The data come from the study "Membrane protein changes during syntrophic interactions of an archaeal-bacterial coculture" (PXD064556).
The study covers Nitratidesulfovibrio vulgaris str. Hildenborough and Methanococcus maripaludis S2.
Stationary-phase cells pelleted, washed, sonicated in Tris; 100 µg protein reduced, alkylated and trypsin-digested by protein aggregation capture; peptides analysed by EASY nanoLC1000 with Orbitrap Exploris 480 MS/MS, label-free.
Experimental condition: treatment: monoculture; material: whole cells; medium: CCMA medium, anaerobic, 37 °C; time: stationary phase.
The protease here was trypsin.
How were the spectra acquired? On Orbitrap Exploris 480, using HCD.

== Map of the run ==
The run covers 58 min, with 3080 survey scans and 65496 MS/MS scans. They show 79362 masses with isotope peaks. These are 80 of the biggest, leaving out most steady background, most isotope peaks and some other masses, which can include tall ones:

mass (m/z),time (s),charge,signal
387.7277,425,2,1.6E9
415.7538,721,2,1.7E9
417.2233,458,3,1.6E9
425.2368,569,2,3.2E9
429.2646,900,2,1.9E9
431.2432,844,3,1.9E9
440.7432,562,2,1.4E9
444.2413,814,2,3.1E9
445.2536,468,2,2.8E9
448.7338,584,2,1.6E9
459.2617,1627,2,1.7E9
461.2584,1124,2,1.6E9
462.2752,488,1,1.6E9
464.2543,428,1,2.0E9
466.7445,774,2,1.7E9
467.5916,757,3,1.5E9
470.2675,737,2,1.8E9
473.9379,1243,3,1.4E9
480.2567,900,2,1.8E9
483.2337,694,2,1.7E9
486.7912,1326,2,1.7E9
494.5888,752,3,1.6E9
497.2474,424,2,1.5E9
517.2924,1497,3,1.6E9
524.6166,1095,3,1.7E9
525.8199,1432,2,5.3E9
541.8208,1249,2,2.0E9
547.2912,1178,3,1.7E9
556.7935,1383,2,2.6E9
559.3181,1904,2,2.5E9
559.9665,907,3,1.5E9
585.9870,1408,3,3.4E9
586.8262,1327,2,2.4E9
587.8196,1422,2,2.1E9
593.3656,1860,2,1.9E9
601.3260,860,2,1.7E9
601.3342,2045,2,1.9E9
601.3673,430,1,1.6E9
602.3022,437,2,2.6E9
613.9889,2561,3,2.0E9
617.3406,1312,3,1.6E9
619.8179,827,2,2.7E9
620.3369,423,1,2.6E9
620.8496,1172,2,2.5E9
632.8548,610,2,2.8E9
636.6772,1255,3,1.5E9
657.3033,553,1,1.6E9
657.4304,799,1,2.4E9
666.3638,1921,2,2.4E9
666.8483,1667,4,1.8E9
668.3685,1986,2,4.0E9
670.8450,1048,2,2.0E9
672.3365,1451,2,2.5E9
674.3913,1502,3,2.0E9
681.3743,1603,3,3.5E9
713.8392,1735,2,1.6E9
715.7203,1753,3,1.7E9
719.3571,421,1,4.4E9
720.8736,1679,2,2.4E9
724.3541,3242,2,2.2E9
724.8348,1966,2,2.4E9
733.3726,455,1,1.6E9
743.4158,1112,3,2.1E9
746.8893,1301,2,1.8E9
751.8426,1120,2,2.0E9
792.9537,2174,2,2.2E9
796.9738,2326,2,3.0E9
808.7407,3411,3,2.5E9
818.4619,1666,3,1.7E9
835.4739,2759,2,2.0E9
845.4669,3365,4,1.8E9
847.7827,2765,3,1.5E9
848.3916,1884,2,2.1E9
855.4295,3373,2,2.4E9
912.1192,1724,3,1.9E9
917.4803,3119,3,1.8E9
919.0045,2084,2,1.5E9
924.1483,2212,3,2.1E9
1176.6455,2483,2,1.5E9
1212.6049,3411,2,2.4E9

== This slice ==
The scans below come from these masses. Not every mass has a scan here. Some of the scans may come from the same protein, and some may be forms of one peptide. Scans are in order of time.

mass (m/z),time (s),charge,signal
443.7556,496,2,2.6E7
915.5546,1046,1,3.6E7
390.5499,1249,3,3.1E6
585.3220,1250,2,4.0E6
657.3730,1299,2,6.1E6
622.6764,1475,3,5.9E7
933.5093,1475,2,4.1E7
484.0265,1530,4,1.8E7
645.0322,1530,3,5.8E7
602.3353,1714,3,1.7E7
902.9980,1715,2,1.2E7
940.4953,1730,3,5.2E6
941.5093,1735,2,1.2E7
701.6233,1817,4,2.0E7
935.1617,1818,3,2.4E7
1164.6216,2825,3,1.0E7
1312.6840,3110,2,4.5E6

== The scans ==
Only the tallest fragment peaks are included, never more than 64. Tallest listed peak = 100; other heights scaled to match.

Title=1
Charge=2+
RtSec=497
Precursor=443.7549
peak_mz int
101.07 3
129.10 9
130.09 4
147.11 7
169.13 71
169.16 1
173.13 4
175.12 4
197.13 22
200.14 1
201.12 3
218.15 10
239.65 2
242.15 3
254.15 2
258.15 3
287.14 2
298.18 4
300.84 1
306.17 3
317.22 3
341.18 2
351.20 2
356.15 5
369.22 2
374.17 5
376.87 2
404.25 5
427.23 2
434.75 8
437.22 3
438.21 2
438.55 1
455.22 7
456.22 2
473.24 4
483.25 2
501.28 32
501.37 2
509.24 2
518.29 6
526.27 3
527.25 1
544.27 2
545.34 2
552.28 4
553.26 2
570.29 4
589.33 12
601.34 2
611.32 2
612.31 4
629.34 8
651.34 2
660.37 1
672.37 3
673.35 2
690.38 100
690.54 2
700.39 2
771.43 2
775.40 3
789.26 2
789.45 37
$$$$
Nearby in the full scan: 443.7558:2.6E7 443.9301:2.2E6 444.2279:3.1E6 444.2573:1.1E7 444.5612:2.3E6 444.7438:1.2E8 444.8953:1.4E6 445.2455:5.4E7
Peptide: PVTANSVAK
Posterior probability: 0.99
Explained peaks:
129.10,y1-H2O+
130.09,y1-NH3+
147.11,y1+
169.13,a2+
197.13,b2+
200.14,y2-H2O+
201.12,y2-NH3+
218.15,y2+
258.15,SVA internal
287.14,TAN internal
298.18,b3+
317.22,y3+
351.20,b4-H2O+
369.22,b4+
374.17,TANS internal
404.25,y4+
434.75,precursor-H2O++
483.25,b5+
518.29,y5+
552.28,b6-H2O+
553.26,b6-NH3+
570.29,b6+
589.33,y6+
651.34,b7-H2O+
672.37,y7-H2O+
673.35,y7-NH3+
690.38,y7+
771.43,y8-H2O+
789.45,y8+

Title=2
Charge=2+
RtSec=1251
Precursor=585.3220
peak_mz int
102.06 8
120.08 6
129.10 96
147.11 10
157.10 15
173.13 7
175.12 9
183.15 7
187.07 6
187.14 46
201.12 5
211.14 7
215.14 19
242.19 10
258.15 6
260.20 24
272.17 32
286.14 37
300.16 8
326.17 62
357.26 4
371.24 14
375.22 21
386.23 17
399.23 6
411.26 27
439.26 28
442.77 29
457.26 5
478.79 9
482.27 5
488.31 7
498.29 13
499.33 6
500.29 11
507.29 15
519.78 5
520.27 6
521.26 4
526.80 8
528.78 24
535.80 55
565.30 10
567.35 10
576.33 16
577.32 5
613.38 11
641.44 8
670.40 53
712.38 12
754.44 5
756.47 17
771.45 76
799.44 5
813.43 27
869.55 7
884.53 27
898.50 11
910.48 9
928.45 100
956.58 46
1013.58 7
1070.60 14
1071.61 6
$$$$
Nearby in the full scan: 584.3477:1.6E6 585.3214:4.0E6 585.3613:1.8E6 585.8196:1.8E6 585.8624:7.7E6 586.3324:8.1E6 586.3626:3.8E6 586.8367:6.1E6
Peptide: LKDTFYNIR
Posterior probability: 0.99
Explained peaks:
120.08,imm. F
175.12,y1+
242.19,b2+
519.78,y8-H2O++
520.27,y8-NH3++
528.78,y8++
712.38,y5+
813.43,y6+
928.45,y7+
Probable co-eluting peptide: TISIDVGKPIK, charge 2, m/z 585.86; its peaks: y1+ 147.11, b2+ 215.14, y2+ 260.20, y6+ 641.44, y7+ 756.47, y8+ 869.55, y9+ 956.58

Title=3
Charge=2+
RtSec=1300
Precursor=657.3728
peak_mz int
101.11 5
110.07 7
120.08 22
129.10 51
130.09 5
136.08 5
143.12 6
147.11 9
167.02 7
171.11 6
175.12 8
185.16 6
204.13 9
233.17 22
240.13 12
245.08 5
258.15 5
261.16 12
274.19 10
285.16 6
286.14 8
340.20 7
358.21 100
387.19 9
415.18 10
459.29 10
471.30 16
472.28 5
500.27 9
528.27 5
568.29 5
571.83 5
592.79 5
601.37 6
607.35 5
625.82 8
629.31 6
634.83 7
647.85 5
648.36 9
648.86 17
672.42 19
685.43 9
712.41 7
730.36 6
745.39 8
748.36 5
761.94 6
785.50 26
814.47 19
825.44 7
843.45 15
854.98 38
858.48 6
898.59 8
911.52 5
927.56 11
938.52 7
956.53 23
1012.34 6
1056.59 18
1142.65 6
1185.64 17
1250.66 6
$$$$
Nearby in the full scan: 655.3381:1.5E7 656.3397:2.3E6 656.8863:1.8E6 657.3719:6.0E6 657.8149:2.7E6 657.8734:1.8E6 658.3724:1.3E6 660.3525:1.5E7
Peptide: KEEIETILPGGK
Posterior probability: 0.99
Explained peaks:
101.11,a1+
129.10,y1-H2O+
130.09,y1-NH3+
147.11,y1+
204.13,y2+
240.13,b2-H2O+
258.15,b2+
261.16,y3+
340.20,y4-H2O+
358.21,y4+
387.19,b3+
471.30,y5+
500.27,b4+
629.31,b5+
648.36,precursor-H2O++
648.86,precursor-NH3++
685.43,y7+
730.36,b6+
814.47,y8+
825.44,b7-H2O+
843.45,b7+
927.56,y9+
938.52,b8-H2O+
956.53,b8+
1056.59,y10+
1185.64,y11+

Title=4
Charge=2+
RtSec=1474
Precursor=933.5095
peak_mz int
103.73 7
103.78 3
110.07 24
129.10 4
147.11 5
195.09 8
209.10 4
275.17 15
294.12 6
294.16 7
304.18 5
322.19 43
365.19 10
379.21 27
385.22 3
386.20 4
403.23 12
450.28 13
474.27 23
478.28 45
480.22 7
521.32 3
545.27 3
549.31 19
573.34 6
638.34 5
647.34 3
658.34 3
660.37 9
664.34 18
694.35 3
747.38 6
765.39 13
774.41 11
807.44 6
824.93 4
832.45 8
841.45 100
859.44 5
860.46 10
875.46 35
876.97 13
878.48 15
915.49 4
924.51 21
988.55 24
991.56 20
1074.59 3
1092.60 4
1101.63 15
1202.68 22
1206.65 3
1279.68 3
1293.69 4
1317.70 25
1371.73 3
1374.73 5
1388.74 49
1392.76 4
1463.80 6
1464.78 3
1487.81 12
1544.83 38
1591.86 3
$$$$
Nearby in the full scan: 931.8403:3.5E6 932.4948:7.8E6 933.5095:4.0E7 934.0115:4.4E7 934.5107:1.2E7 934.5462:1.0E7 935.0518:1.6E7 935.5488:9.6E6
Peptide: IAHGVADTLITNSVAQGAK
Posterior probability: 0.99
Explained peaks:
110.07,imm. H
129.10,y1-H2O+
147.11,y1+
195.09,HG internal
209.10,AH internal
275.17,y3+
294.16,HGV internal
304.18,b3-H2O+
322.19,b3+
365.19,AHGV internal
379.21,b4+
385.22,y4-H2O+
386.20,y4-NH3+
403.23,y4+
450.28,a5+
474.27,y5+
478.28,b5+
521.32,a6+
549.31,b6+
573.34,y6+
638.34,b13-H2O++
647.34,b13++
660.37,y7+
664.34,b7+
747.38,b8-H2O+
765.39,b8+
774.41,y8+
824.93,b17++
832.45,y17-H2O++
841.45,y17++
860.46,b18++
875.46,y9+
876.97,y18++
878.48,b9+
924.51,precursor-H2O++
988.55,y10+
991.56,b10+
1074.59,b11-H2O+
1092.60,b11+
1101.63,y11+
1202.68,y12+
1206.65,b12+
1293.69,b13+
1317.70,y13+
1374.73,b14-H2O+
1388.74,y14+
1392.76,b14+
1487.81,y15+
1544.83,y16+
1591.86,b16+

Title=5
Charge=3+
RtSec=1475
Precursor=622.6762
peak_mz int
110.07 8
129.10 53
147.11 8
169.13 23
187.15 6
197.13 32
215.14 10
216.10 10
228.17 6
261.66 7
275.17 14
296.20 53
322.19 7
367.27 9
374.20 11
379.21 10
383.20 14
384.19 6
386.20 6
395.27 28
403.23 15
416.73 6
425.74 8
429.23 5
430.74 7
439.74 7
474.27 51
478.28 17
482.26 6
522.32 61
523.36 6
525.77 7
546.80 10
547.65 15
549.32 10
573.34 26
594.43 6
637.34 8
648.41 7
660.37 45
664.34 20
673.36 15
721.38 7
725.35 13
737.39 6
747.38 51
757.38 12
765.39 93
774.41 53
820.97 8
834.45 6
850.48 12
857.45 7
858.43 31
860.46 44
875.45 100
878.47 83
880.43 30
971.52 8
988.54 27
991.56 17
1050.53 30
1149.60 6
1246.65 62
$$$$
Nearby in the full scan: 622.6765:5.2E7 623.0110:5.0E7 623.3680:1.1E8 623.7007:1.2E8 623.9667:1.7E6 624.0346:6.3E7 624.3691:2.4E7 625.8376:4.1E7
The same neutral mass as scan 4, in a different charge state and at about the same time. Recurring here: that scan's y3+, y4+, y5+, y6+, y7+, y8+, y9+ and y10+.
Peptide: IAHGVADTLITNSVAQGAK
Posterior probability: 0.99
Explained peaks:
110.07,imm. H
129.10,y1-H2O+
147.11,y1+
187.15,TL-CO internal
197.13,TL-H2O internal
215.14,TL internal
216.10,TN internal
275.17,y3+
322.19,b3+
374.20,b8-H2O++
379.21,b4+
383.20,b8++
386.20,y4-NH3+
403.23,y4+
429.23,y9-H2O++
430.74,b9-H2O++
439.74,b9++
474.27,y5+
478.28,b5+
546.80,b11++
549.32,b6+
573.34,y6+
660.37,y7+
664.34,b7+
737.39,a8+
747.38,b8-H2O+
757.38,y8-NH3+
765.39,b8+
774.41,y8+
850.48,a9+
857.45,y9-H2O+
858.43,y9-NH3+
860.46,b18++
875.45,y9+
878.47,b9+
971.52,y10-NH3+
988.54,y10+
991.56,b10+
Probable co-eluting peptide: KVPVVVPVGIDQDPHIR, charge 3, m/z 623.37; its peaks: b2+ 228.17, y4+ 522.32, b5+ 523.36, y5+ 637.34, y7+ 880.43, y9+ 1050.53, y10+ 1149.60, y11+ 1246.65

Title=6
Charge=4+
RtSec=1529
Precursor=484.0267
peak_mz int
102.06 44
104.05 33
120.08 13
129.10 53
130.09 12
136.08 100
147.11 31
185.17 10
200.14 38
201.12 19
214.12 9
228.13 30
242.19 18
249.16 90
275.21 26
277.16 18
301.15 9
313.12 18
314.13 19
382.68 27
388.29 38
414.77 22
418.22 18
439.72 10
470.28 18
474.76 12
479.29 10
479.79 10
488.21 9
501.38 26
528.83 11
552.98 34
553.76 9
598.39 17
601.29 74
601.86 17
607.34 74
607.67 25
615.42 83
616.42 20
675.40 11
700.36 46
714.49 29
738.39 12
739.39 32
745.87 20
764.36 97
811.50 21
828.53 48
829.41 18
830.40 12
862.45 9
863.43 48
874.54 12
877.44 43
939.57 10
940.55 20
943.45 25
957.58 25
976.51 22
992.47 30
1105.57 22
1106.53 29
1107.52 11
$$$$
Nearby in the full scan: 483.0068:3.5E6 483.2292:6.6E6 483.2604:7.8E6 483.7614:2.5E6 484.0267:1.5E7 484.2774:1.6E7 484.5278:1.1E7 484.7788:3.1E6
Peptide: LYIRDTDVENVNILKK
Posterior probability: 0.99
Explained peaks:
102.06,imm. E
129.10,y1-H2O+
130.09,y1-NH3+
136.08,imm. Y
147.11,y1+
200.14,NI-CO internal
214.12,NV internal
228.13,NI internal
242.19,LK internal
249.16,a2+
275.21,y2+
277.16,b2+
388.29,y3+
414.77,y7++
470.28,y8-H2O++
479.29,y8++
479.79,y8++ isotope
488.21,RDTD internal
501.38,y4+
528.83,y9++
552.98,y14+++
598.39,y5-NH3+
601.29,b10-H2O++
607.34,y15+++
615.42,y5+
714.49,y6+
811.50,y7-NH3+
828.53,y7+
877.44,b7+
939.57,y8-H2O+
940.55,y8-NH3+
957.58,y8+
976.51,b8+
1105.57,b9+

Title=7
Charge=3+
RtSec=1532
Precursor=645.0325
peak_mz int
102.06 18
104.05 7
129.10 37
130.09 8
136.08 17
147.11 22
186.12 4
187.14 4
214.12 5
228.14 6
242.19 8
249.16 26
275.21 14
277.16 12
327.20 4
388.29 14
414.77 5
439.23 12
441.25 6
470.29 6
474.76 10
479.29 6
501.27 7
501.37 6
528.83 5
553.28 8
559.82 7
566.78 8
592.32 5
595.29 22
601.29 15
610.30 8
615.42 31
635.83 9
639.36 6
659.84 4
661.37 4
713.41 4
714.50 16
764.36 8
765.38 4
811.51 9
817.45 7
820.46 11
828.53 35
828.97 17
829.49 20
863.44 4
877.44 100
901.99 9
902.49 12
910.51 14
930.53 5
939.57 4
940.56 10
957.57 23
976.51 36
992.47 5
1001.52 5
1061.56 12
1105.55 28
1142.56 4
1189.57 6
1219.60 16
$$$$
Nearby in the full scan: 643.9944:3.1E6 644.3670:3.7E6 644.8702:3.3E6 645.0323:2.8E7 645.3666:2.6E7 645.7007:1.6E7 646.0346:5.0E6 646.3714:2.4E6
The same neutral mass as scan 6, in a different charge state and at about the same time. The peaks in common include that scan's y2+, y3+, y5+, y7+, y7++, y8+, y8++ and y9++.
Peptide: LYIRDTDVENVNILKK
Posterior probability: 0.99
Explained peaks:
102.06,imm. E
129.10,y1-H2O+
130.09,y1-NH3+
136.08,imm. Y
147.11,y1+
186.12,NV-CO internal
214.12,NV internal
228.14,NI internal
242.19,LK internal
249.16,a2+
275.21,y2+
277.16,b2+
327.20,VNI internal
388.29,y3+
414.77,y7++
439.23,b7++
441.25,NVNI internal
470.29,y8-H2O++
479.29,y8++
528.83,y9++
553.28,b9++
601.29,b10-H2O++
610.30,b10++
615.42,y5+
639.36,precursor-NH3+++
659.84,b11++
661.37,b5+
811.51,y7-NH3+
820.46,y14-NH3++
828.53,y7+
828.97,y14++
877.44,b7+
901.99,y15-NH3++
902.49,y15-NH3++ isotope
910.51,y15++
940.56,y8-NH3+
957.57,y8+
976.51,b8+
1105.55,b9+
1219.60,b10+

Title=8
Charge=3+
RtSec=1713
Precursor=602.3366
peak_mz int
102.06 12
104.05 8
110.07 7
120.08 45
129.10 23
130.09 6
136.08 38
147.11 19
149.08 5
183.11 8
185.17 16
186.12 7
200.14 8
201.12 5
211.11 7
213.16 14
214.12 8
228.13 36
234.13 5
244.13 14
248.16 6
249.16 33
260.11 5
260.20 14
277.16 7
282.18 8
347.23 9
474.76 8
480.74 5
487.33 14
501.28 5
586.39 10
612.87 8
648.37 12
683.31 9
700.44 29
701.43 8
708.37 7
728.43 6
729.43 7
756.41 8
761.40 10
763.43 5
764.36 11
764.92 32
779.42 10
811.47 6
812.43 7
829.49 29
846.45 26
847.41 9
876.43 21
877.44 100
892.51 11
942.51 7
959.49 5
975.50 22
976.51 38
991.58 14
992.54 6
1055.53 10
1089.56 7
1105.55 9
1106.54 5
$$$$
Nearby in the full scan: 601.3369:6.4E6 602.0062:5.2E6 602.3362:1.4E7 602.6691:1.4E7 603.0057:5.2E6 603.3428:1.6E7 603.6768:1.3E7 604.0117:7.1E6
Relative to scan 7, this peptide measures about 128.09 Da lighter. The peaks in common include that scan's b2+, b7+, b8+, b9+ and y1+. Moved by the same mass, divided by the ion's charge: that scan's y3+ to 260.20 (y2+ here), y5+ to 487.33 (y4+ here), y7+ to 700.44 (y6+ here), y8+ to 829.49 (y7+ here), y14++ to 764.92 (y13++ here).
Peptide: LYIRDTDVENVNILK
Posterior probability: 0.99
Explained peaks:
102.06,imm. E
129.10,y1-H2O+
130.09,y1-NH3+
136.08,imm. Y
147.11,y1+
186.12,NV-CO internal
200.14,NI-CO internal
214.12,NV internal
228.13,NI internal
249.16,a2+
260.20,y2+
277.16,b2+
487.33,y4+
586.39,y5+
700.44,y6+
708.37,y12++
756.41,y13-NH3++
764.92,y13++
811.47,y7-H2O+
829.49,y7+
846.45,y14++
877.44,b7+
959.49,b8-NH3+
976.51,b8+
1105.55,b9+

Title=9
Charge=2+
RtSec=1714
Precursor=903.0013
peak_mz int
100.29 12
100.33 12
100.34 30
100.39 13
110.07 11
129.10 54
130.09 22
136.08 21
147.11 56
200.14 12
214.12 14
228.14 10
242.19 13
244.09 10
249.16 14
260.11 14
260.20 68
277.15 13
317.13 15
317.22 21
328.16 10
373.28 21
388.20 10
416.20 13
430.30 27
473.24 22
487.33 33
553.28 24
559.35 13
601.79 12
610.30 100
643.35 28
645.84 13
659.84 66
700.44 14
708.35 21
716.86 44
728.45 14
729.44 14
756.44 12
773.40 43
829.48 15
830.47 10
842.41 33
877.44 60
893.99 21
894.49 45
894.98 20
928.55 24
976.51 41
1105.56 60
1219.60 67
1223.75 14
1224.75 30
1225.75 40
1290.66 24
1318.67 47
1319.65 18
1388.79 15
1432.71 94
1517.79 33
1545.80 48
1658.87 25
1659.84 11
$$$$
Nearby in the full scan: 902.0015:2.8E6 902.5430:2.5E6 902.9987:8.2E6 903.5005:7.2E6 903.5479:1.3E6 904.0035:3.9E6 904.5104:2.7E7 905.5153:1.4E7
Same neutral mass as scan 8, at another charge and at about the same time. Recurring here: scan 8's b7+, b8+, b9+, y1+, y2+, y4+, y6+ and y7+.
Peptide: LYIRDTDVENVNILK
Posterior probability: 0.99
Explained peaks:
129.10,y1-H2O+
130.09,y1-NH3+
136.08,imm. Y
147.11,y1+
200.14,NI-CO internal
214.12,NV internal
228.14,NI internal
242.19,y2-H2O+
244.09,EN internal
249.16,a2+
260.20,y2+
277.15,b2+
328.16,NVN internal
373.28,y3+
487.33,y4+
553.28,b9++
601.79,b10-NH3++
610.30,b10++
659.84,b11++
700.44,y6+
708.35,b12-NH3++
716.86,b12++
773.40,b13++
829.48,y7+
877.44,b7+
893.99,precursor-H2O++
894.49,precursor-NH3++
928.55,y8+
976.51,b8+
1105.56,b9+
1219.60,b10+
1290.66,a11+
1318.67,b11+
1432.71,b12+
1517.79,a13+
1545.80,b13+
1658.87,b14+

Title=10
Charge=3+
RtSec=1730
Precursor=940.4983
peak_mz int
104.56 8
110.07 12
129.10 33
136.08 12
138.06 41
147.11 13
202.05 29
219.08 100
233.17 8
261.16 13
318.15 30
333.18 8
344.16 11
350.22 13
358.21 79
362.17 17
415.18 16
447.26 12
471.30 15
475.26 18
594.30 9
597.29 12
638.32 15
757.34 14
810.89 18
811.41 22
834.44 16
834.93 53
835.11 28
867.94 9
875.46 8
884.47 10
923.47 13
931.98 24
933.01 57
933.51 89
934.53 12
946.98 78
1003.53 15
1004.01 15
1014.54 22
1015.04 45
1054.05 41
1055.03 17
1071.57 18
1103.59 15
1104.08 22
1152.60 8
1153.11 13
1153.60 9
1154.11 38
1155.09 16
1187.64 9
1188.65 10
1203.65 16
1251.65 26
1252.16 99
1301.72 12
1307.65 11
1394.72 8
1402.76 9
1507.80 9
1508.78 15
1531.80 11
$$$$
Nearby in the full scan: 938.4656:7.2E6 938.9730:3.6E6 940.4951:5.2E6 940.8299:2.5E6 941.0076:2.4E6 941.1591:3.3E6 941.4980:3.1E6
Compared with scan 3, the neutral mass is about 1505.74 Da heavier. The peaks in common include that scan's y1+, y3+, y4+ and y5+.
Peptide: AM[Oxidation]VPTYIYPPDNKKEEIETILPGGK
Posterior probability: 0.90
Explained peaks:
129.10,y1-H2O+
136.08,imm. Y
147.11,y1+
219.08,b2+
261.16,y3+
318.15,b3+
344.16,PTY-H2O internal
358.21,y4+
362.17,PTY internal
471.30,y5+
475.26,PTYI internal
638.32,PTYIY internal
875.46,y16-H2O++
884.47,y16++
933.01,y17++
933.51,y17++ isotope
1014.54,y18++
1015.04,y18++ isotope
1152.60,y20++
1251.65,y22++

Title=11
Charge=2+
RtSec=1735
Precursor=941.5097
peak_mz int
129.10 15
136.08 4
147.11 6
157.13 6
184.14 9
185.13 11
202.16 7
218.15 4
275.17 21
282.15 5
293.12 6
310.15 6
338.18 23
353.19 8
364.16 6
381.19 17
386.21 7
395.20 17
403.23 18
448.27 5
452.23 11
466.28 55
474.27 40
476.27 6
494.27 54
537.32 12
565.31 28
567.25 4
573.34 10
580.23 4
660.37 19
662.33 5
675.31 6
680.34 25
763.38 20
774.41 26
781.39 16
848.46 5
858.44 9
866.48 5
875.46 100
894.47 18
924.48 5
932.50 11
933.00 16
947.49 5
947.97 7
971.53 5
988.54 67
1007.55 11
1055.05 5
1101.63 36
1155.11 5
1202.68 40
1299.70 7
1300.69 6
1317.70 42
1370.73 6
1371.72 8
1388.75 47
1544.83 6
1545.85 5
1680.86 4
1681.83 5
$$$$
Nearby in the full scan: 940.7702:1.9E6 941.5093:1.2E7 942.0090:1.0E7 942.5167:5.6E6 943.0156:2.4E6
Compared with scan 5, the neutral mass is about 16.00 Da heavier. Recurring here: that scan's y3+, y4+, y5+, y6+, y7+, y8+, y9+ and y10+. Moved by the same mass: scan 5's b3+ to 338.18, b4+ to 395.20, b5+ to 494.27, b6+ to 565.31, b7+ to 680.34.
Peptide: IAH[Oxidation]GVADTLITNSVAQGAK
Posterior probability: 0.90
Explained peaks:
129.10,y1-H2O+
147.11,y1+
157.13,a2+
185.13,b2+
218.15,y2+
275.17,y3+
310.15,H[Oxidation]GV internal
338.18,b3+
381.19,AH[Oxidation]GV internal
386.21,y4-NH3+
395.20,b4+
403.23,y4+
466.28,a5+
474.27,y5+
476.27,b5-H2O+
494.27,b5+
537.32,a6+
565.31,b6+
573.34,y6+
660.37,y7+
662.33,b7-H2O+
680.34,b7+
763.38,b8-H2O+
774.41,y8+
781.39,b8+
858.44,y9-NH3+
866.48,a9+
875.46,y9+
894.47,b9+
932.50,precursor-H2O++
933.00,precursor-NH3++
971.53,y10-NH3+
988.54,y10+
1007.55,b10+
1101.63,y11+
1202.68,y12+
1299.70,y13-H2O+
1300.69,y13-NH3+
1317.70,y13+
1370.73,y14-H2O+
1371.72,y14-NH3+
1388.75,y14+
1544.83,y16+
1680.86,y17-NH3+

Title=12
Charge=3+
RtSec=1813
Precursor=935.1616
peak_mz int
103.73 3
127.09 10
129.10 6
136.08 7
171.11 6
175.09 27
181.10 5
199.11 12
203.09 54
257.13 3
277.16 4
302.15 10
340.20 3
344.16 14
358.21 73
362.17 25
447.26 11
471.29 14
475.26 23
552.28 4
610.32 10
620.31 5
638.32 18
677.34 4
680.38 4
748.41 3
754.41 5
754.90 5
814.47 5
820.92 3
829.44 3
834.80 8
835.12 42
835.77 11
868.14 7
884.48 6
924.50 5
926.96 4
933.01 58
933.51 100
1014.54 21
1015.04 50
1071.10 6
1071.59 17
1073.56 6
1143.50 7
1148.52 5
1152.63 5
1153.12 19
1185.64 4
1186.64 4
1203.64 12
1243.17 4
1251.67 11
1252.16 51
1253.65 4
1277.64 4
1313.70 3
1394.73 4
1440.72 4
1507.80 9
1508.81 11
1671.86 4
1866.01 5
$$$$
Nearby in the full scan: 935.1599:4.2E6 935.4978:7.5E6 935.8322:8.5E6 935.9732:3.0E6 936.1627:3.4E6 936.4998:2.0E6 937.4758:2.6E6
Against scan 10, this peptide measures about 16.01 Da lighter. Shared peaks include scan 10's y4+, y5+, y16++, y17++, y18++ and y22++.
Peptide: AMVPTYIYPPDNKKEEIETILPGGK
Posterior probability: 0.90
Explained peaks:
129.10,y1-H2O+
136.08,imm. Y
175.09,a2+
203.09,b2+
302.15,b3+
340.20,y4-H2O+
344.16,PTY-H2O internal
358.21,y4+
362.17,PTY internal
471.29,y5+
475.26,PTYI internal
552.28,PPDNK internal
638.32,PTYIY internal
680.38,PPDNKK internal
814.47,y8+
884.48,y16++
924.50,y17-NH3++
933.01,y17++
933.51,y17++ isotope
1014.54,y18++
1015.04,y18++ isotope
1185.64,y11+
1186.64,y11+ isotope
1251.67,y22++

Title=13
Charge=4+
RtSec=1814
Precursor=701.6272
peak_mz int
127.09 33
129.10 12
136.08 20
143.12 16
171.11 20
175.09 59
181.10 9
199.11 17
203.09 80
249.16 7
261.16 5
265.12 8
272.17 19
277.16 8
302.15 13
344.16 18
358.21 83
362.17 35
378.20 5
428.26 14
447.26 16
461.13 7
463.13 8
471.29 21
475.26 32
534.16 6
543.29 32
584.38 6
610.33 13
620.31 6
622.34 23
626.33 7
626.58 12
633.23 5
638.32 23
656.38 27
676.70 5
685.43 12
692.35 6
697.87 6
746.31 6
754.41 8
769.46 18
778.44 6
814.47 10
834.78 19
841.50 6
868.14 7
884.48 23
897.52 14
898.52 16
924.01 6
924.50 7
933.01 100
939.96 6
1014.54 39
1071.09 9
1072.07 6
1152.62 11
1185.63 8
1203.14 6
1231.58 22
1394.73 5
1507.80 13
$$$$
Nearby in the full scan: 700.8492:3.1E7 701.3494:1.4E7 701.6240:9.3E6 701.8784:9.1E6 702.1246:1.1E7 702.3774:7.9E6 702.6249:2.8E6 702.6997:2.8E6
Same neutral mass as scan 12, in a different charge state and at about the same time. Recurring here: that scan's b3+, y4+, y5+, y8+, y11+, y16++, y17++ and y18++.
Peptide: AMVPTYIYPPDNKKEEIETILPGGK
Posterior probability: 0.99
Explained peaks:
129.10,y1-H2O+
136.08,imm. Y
171.11,PT-CO internal
175.09,a2+
181.10,PT-H2O internal
199.11,PT internal
203.09,b2+
249.16,YI-CO internal
261.16,y3+
265.12,TY internal
277.16,YI internal
302.15,b3+
344.16,PTY-H2O internal
358.21,y4+
362.17,PTY internal
378.20,TYI internal
471.29,y5+
475.26,PTYI internal
584.38,y6+
622.34,y17+++
626.33,y22++++
626.58,y22++++ isotope
638.32,PTYIY internal
676.70,y18+++
685.43,y7+
778.44,y14++
814.47,y8+
834.78,y22+++
884.48,y16++
924.01,y17-H2O++
924.50,y17-NH3++
933.01,y17++
1014.54,y18++
1071.09,y19++
1152.62,y20++
1185.63,y11+
1203.14,y21++

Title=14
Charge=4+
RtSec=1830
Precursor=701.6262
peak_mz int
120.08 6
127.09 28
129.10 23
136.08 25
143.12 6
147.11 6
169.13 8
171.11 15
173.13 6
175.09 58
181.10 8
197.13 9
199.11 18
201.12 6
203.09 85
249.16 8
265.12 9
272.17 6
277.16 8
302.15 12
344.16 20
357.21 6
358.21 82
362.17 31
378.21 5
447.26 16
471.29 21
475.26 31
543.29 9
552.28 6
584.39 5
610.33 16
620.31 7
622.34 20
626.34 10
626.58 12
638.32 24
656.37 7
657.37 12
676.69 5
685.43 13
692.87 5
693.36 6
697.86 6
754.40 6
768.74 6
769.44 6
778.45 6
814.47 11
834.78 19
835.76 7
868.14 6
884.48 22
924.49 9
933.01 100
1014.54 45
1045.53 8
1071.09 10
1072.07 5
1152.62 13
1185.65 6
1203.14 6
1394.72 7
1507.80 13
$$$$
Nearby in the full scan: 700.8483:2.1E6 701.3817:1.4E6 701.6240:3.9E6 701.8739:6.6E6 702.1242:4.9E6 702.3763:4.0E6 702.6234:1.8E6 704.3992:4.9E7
The same precursor as scan 13 and at about the same time. The peaks in common include scan 13's y17+++, y18++, y18+++, y19++, y20++, y21++, y22+++ and y22++++.
Peptide: AMVPTYIYPPDNKKEEIETILPGGK
Posterior probability: 0.99
Explained peaks:
129.10,y1-H2O+
136.08,imm. Y
147.11,y1+
169.13,VP-CO internal
171.11,PT-CO internal
175.09,a2+
181.10,PT-H2O internal
197.13,VP internal
199.11,PT internal
203.09,b2+
249.16,YI-CO internal
265.12,TY internal
277.16,YI internal
302.15,b3+
344.16,PTY-H2O internal
358.21,y4+
362.17,PTY internal
378.21,TYI internal
471.29,y5+
475.26,PTYI internal
552.28,PPDNK internal
622.34,y17+++
626.34,y22++++
626.58,y22++++ isotope
638.32,PTYIY internal
657.37,y12++
676.69,y18+++
685.43,y7+
768.74,y20+++
769.44,y14-H2O++
778.45,y14++
814.47,y8+
834.78,y22+++
884.48,y16++
924.49,y17-NH3++
933.01,y17++
1014.54,y18++
1071.09,y19++
1152.62,y20++
1185.65,y11+
1203.14,y21++

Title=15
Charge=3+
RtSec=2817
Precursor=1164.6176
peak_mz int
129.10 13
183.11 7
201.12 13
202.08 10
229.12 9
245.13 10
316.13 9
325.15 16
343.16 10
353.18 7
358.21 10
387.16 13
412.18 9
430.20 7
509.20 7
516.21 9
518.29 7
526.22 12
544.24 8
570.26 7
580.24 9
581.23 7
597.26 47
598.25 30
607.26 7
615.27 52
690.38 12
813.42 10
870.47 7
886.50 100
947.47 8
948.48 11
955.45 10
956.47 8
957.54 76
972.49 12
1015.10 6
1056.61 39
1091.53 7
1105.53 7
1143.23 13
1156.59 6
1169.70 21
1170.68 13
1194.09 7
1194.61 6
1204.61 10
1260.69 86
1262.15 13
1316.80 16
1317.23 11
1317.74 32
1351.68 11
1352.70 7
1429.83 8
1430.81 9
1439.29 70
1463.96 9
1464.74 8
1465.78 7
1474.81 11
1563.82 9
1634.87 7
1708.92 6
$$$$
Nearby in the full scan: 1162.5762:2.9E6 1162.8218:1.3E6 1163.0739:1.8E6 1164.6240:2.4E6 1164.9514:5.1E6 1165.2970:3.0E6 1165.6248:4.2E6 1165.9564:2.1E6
Peptide: EVNSNAPFLPGMLQTGKYDLFLVAPVTANSVAK
Posterior probability: 0.90
Explained peaks:
129.10,y1-H2O+
201.12,a2+
202.08,NS internal
229.12,b2+
245.13,PF internal
316.13,NSN internal
325.15,b3-H2O+
343.16,b3+
358.21,PFL internal
387.16,NSNA internal
412.18,b4-H2O+
430.20,b4+
518.29,y5+
526.22,b5-H2O+
544.24,b5+
597.26,b6-H2O+
598.25,b6-NH3+
615.27,b6+
690.38,y7+
886.50,y9+
955.45,b9-NH3+
957.54,y10+
972.49,b9+
1056.61,y11+
1169.70,y12+
1260.69,y24++
1317.23,y25++
1317.74,y25++ isotope
1429.83,y14+
1439.29,y27++
1474.81,y28++

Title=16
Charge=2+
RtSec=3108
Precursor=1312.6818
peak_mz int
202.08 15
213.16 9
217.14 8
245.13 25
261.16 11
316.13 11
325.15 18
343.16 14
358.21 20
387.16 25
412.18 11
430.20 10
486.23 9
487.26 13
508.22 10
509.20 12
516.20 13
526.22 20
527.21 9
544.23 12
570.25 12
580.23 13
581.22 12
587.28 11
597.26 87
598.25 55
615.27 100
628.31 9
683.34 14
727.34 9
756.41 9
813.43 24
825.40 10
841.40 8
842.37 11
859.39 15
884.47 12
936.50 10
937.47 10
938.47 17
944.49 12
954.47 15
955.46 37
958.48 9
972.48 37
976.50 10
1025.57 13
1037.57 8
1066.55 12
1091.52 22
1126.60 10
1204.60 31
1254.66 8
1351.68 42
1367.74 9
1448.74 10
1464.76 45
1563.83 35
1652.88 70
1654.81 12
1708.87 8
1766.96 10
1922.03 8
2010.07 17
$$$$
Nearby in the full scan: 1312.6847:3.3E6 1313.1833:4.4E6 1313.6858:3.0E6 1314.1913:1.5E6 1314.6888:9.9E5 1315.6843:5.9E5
Against scan 15, this peptide measures about 867.48 Da lighter. Recurring here: that scan's b3+, b4+, b5+, b6+ and b9+.
Peptide: EVNSNAPFLPGMLQTGKYDLFLVA
Posterior probability: 0.90
Explained peaks:
202.08,NS internal
213.16,LV internal
217.14,PF-CO internal
245.13,PF internal
261.16,FL internal
316.13,NSN internal
325.15,b3-H2O+
343.16,b3+
358.21,PFL internal
387.16,NSNA internal
412.18,b4-H2O+
430.20,b4+
526.22,b5-H2O+
527.21,b5-NH3+
544.23,b5+
597.26,b6-H2O+
598.25,b6-NH3+
615.27,b6+
628.31,PGMLQT internal
842.37,b8-NH3+
859.39,b8+
954.47,b9-H2O+
955.46,b9-NH3+
972.48,b9+
1025.57,y9+
1126.60,y10+
1254.66,y11+
1367.74,y12+
1652.88,y15+
2010.07,y18+

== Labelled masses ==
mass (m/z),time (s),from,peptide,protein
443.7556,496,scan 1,PVTANSVAK,Flavoprotein related protein (Q6LY26)
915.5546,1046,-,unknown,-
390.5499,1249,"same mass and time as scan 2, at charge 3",LKDTFYNIR,Flavoprotein related protein (Q6LY26)
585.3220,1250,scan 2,LKDTFYNIR,Flavoprotein related protein (Q6LY26)
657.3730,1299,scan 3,KEEIETILPGGK,Flavoprotein related protein (Q6LY26)
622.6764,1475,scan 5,IAHGVADTLITNSVAQGAK,Flavoprotein related protein (Q6LY26)
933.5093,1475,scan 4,IAHGVADTLITNSVAQGAK,Flavoprotein related protein (Q6LY26)
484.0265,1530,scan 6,LYIRDTDVENVNILKK,Flavoprotein related protein (Q6LY26)
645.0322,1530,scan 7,LYIRDTDVENVNILKK,Flavoprotein related protein (Q6LY26)
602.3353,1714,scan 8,LYIRDTDVENVNILK,Flavoprotein related protein (Q6LY26)
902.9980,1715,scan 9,LYIRDTDVENVNILK,Flavoprotein related protein (Q6LY26)
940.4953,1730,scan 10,AM[Oxidation]VPTYIYPPDNKKEEIETILPGGK,Flavoprotein related protein (Q6LY26)
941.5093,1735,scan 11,IAH[Oxidation]GVADTLITNSVAQGAK,Flavoprotein related protein (Q6LY26)
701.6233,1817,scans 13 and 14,AMVPTYIYPPDNKKEEIETILPGGK,Flavoprotein related protein (Q6LY26)
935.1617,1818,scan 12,AMVPTYIYPPDNKKEEIETILPGGK,Flavoprotein related protein (Q6LY26)
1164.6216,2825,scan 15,EVNSNAPFLPGMLQTGKYDLFLVAPVTANSVAK,Flavoprotein related protein (Q6LY26)
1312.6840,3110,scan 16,EVNSNAPFLPGMLQTGKYDLFLVA,Flavoprotein related protein (Q6LY26)

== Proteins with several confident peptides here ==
- Scans 1, 2, 3, 4, 5, 6, 7, 8, 9, 10, 11, 12, 13, 14, 15 and 16: 9 peptides of Flavoprotein related protein (MMP1167, Q6LY26). These scans cover residues 55-63, 65-141 and 145-160 of its 184 residues.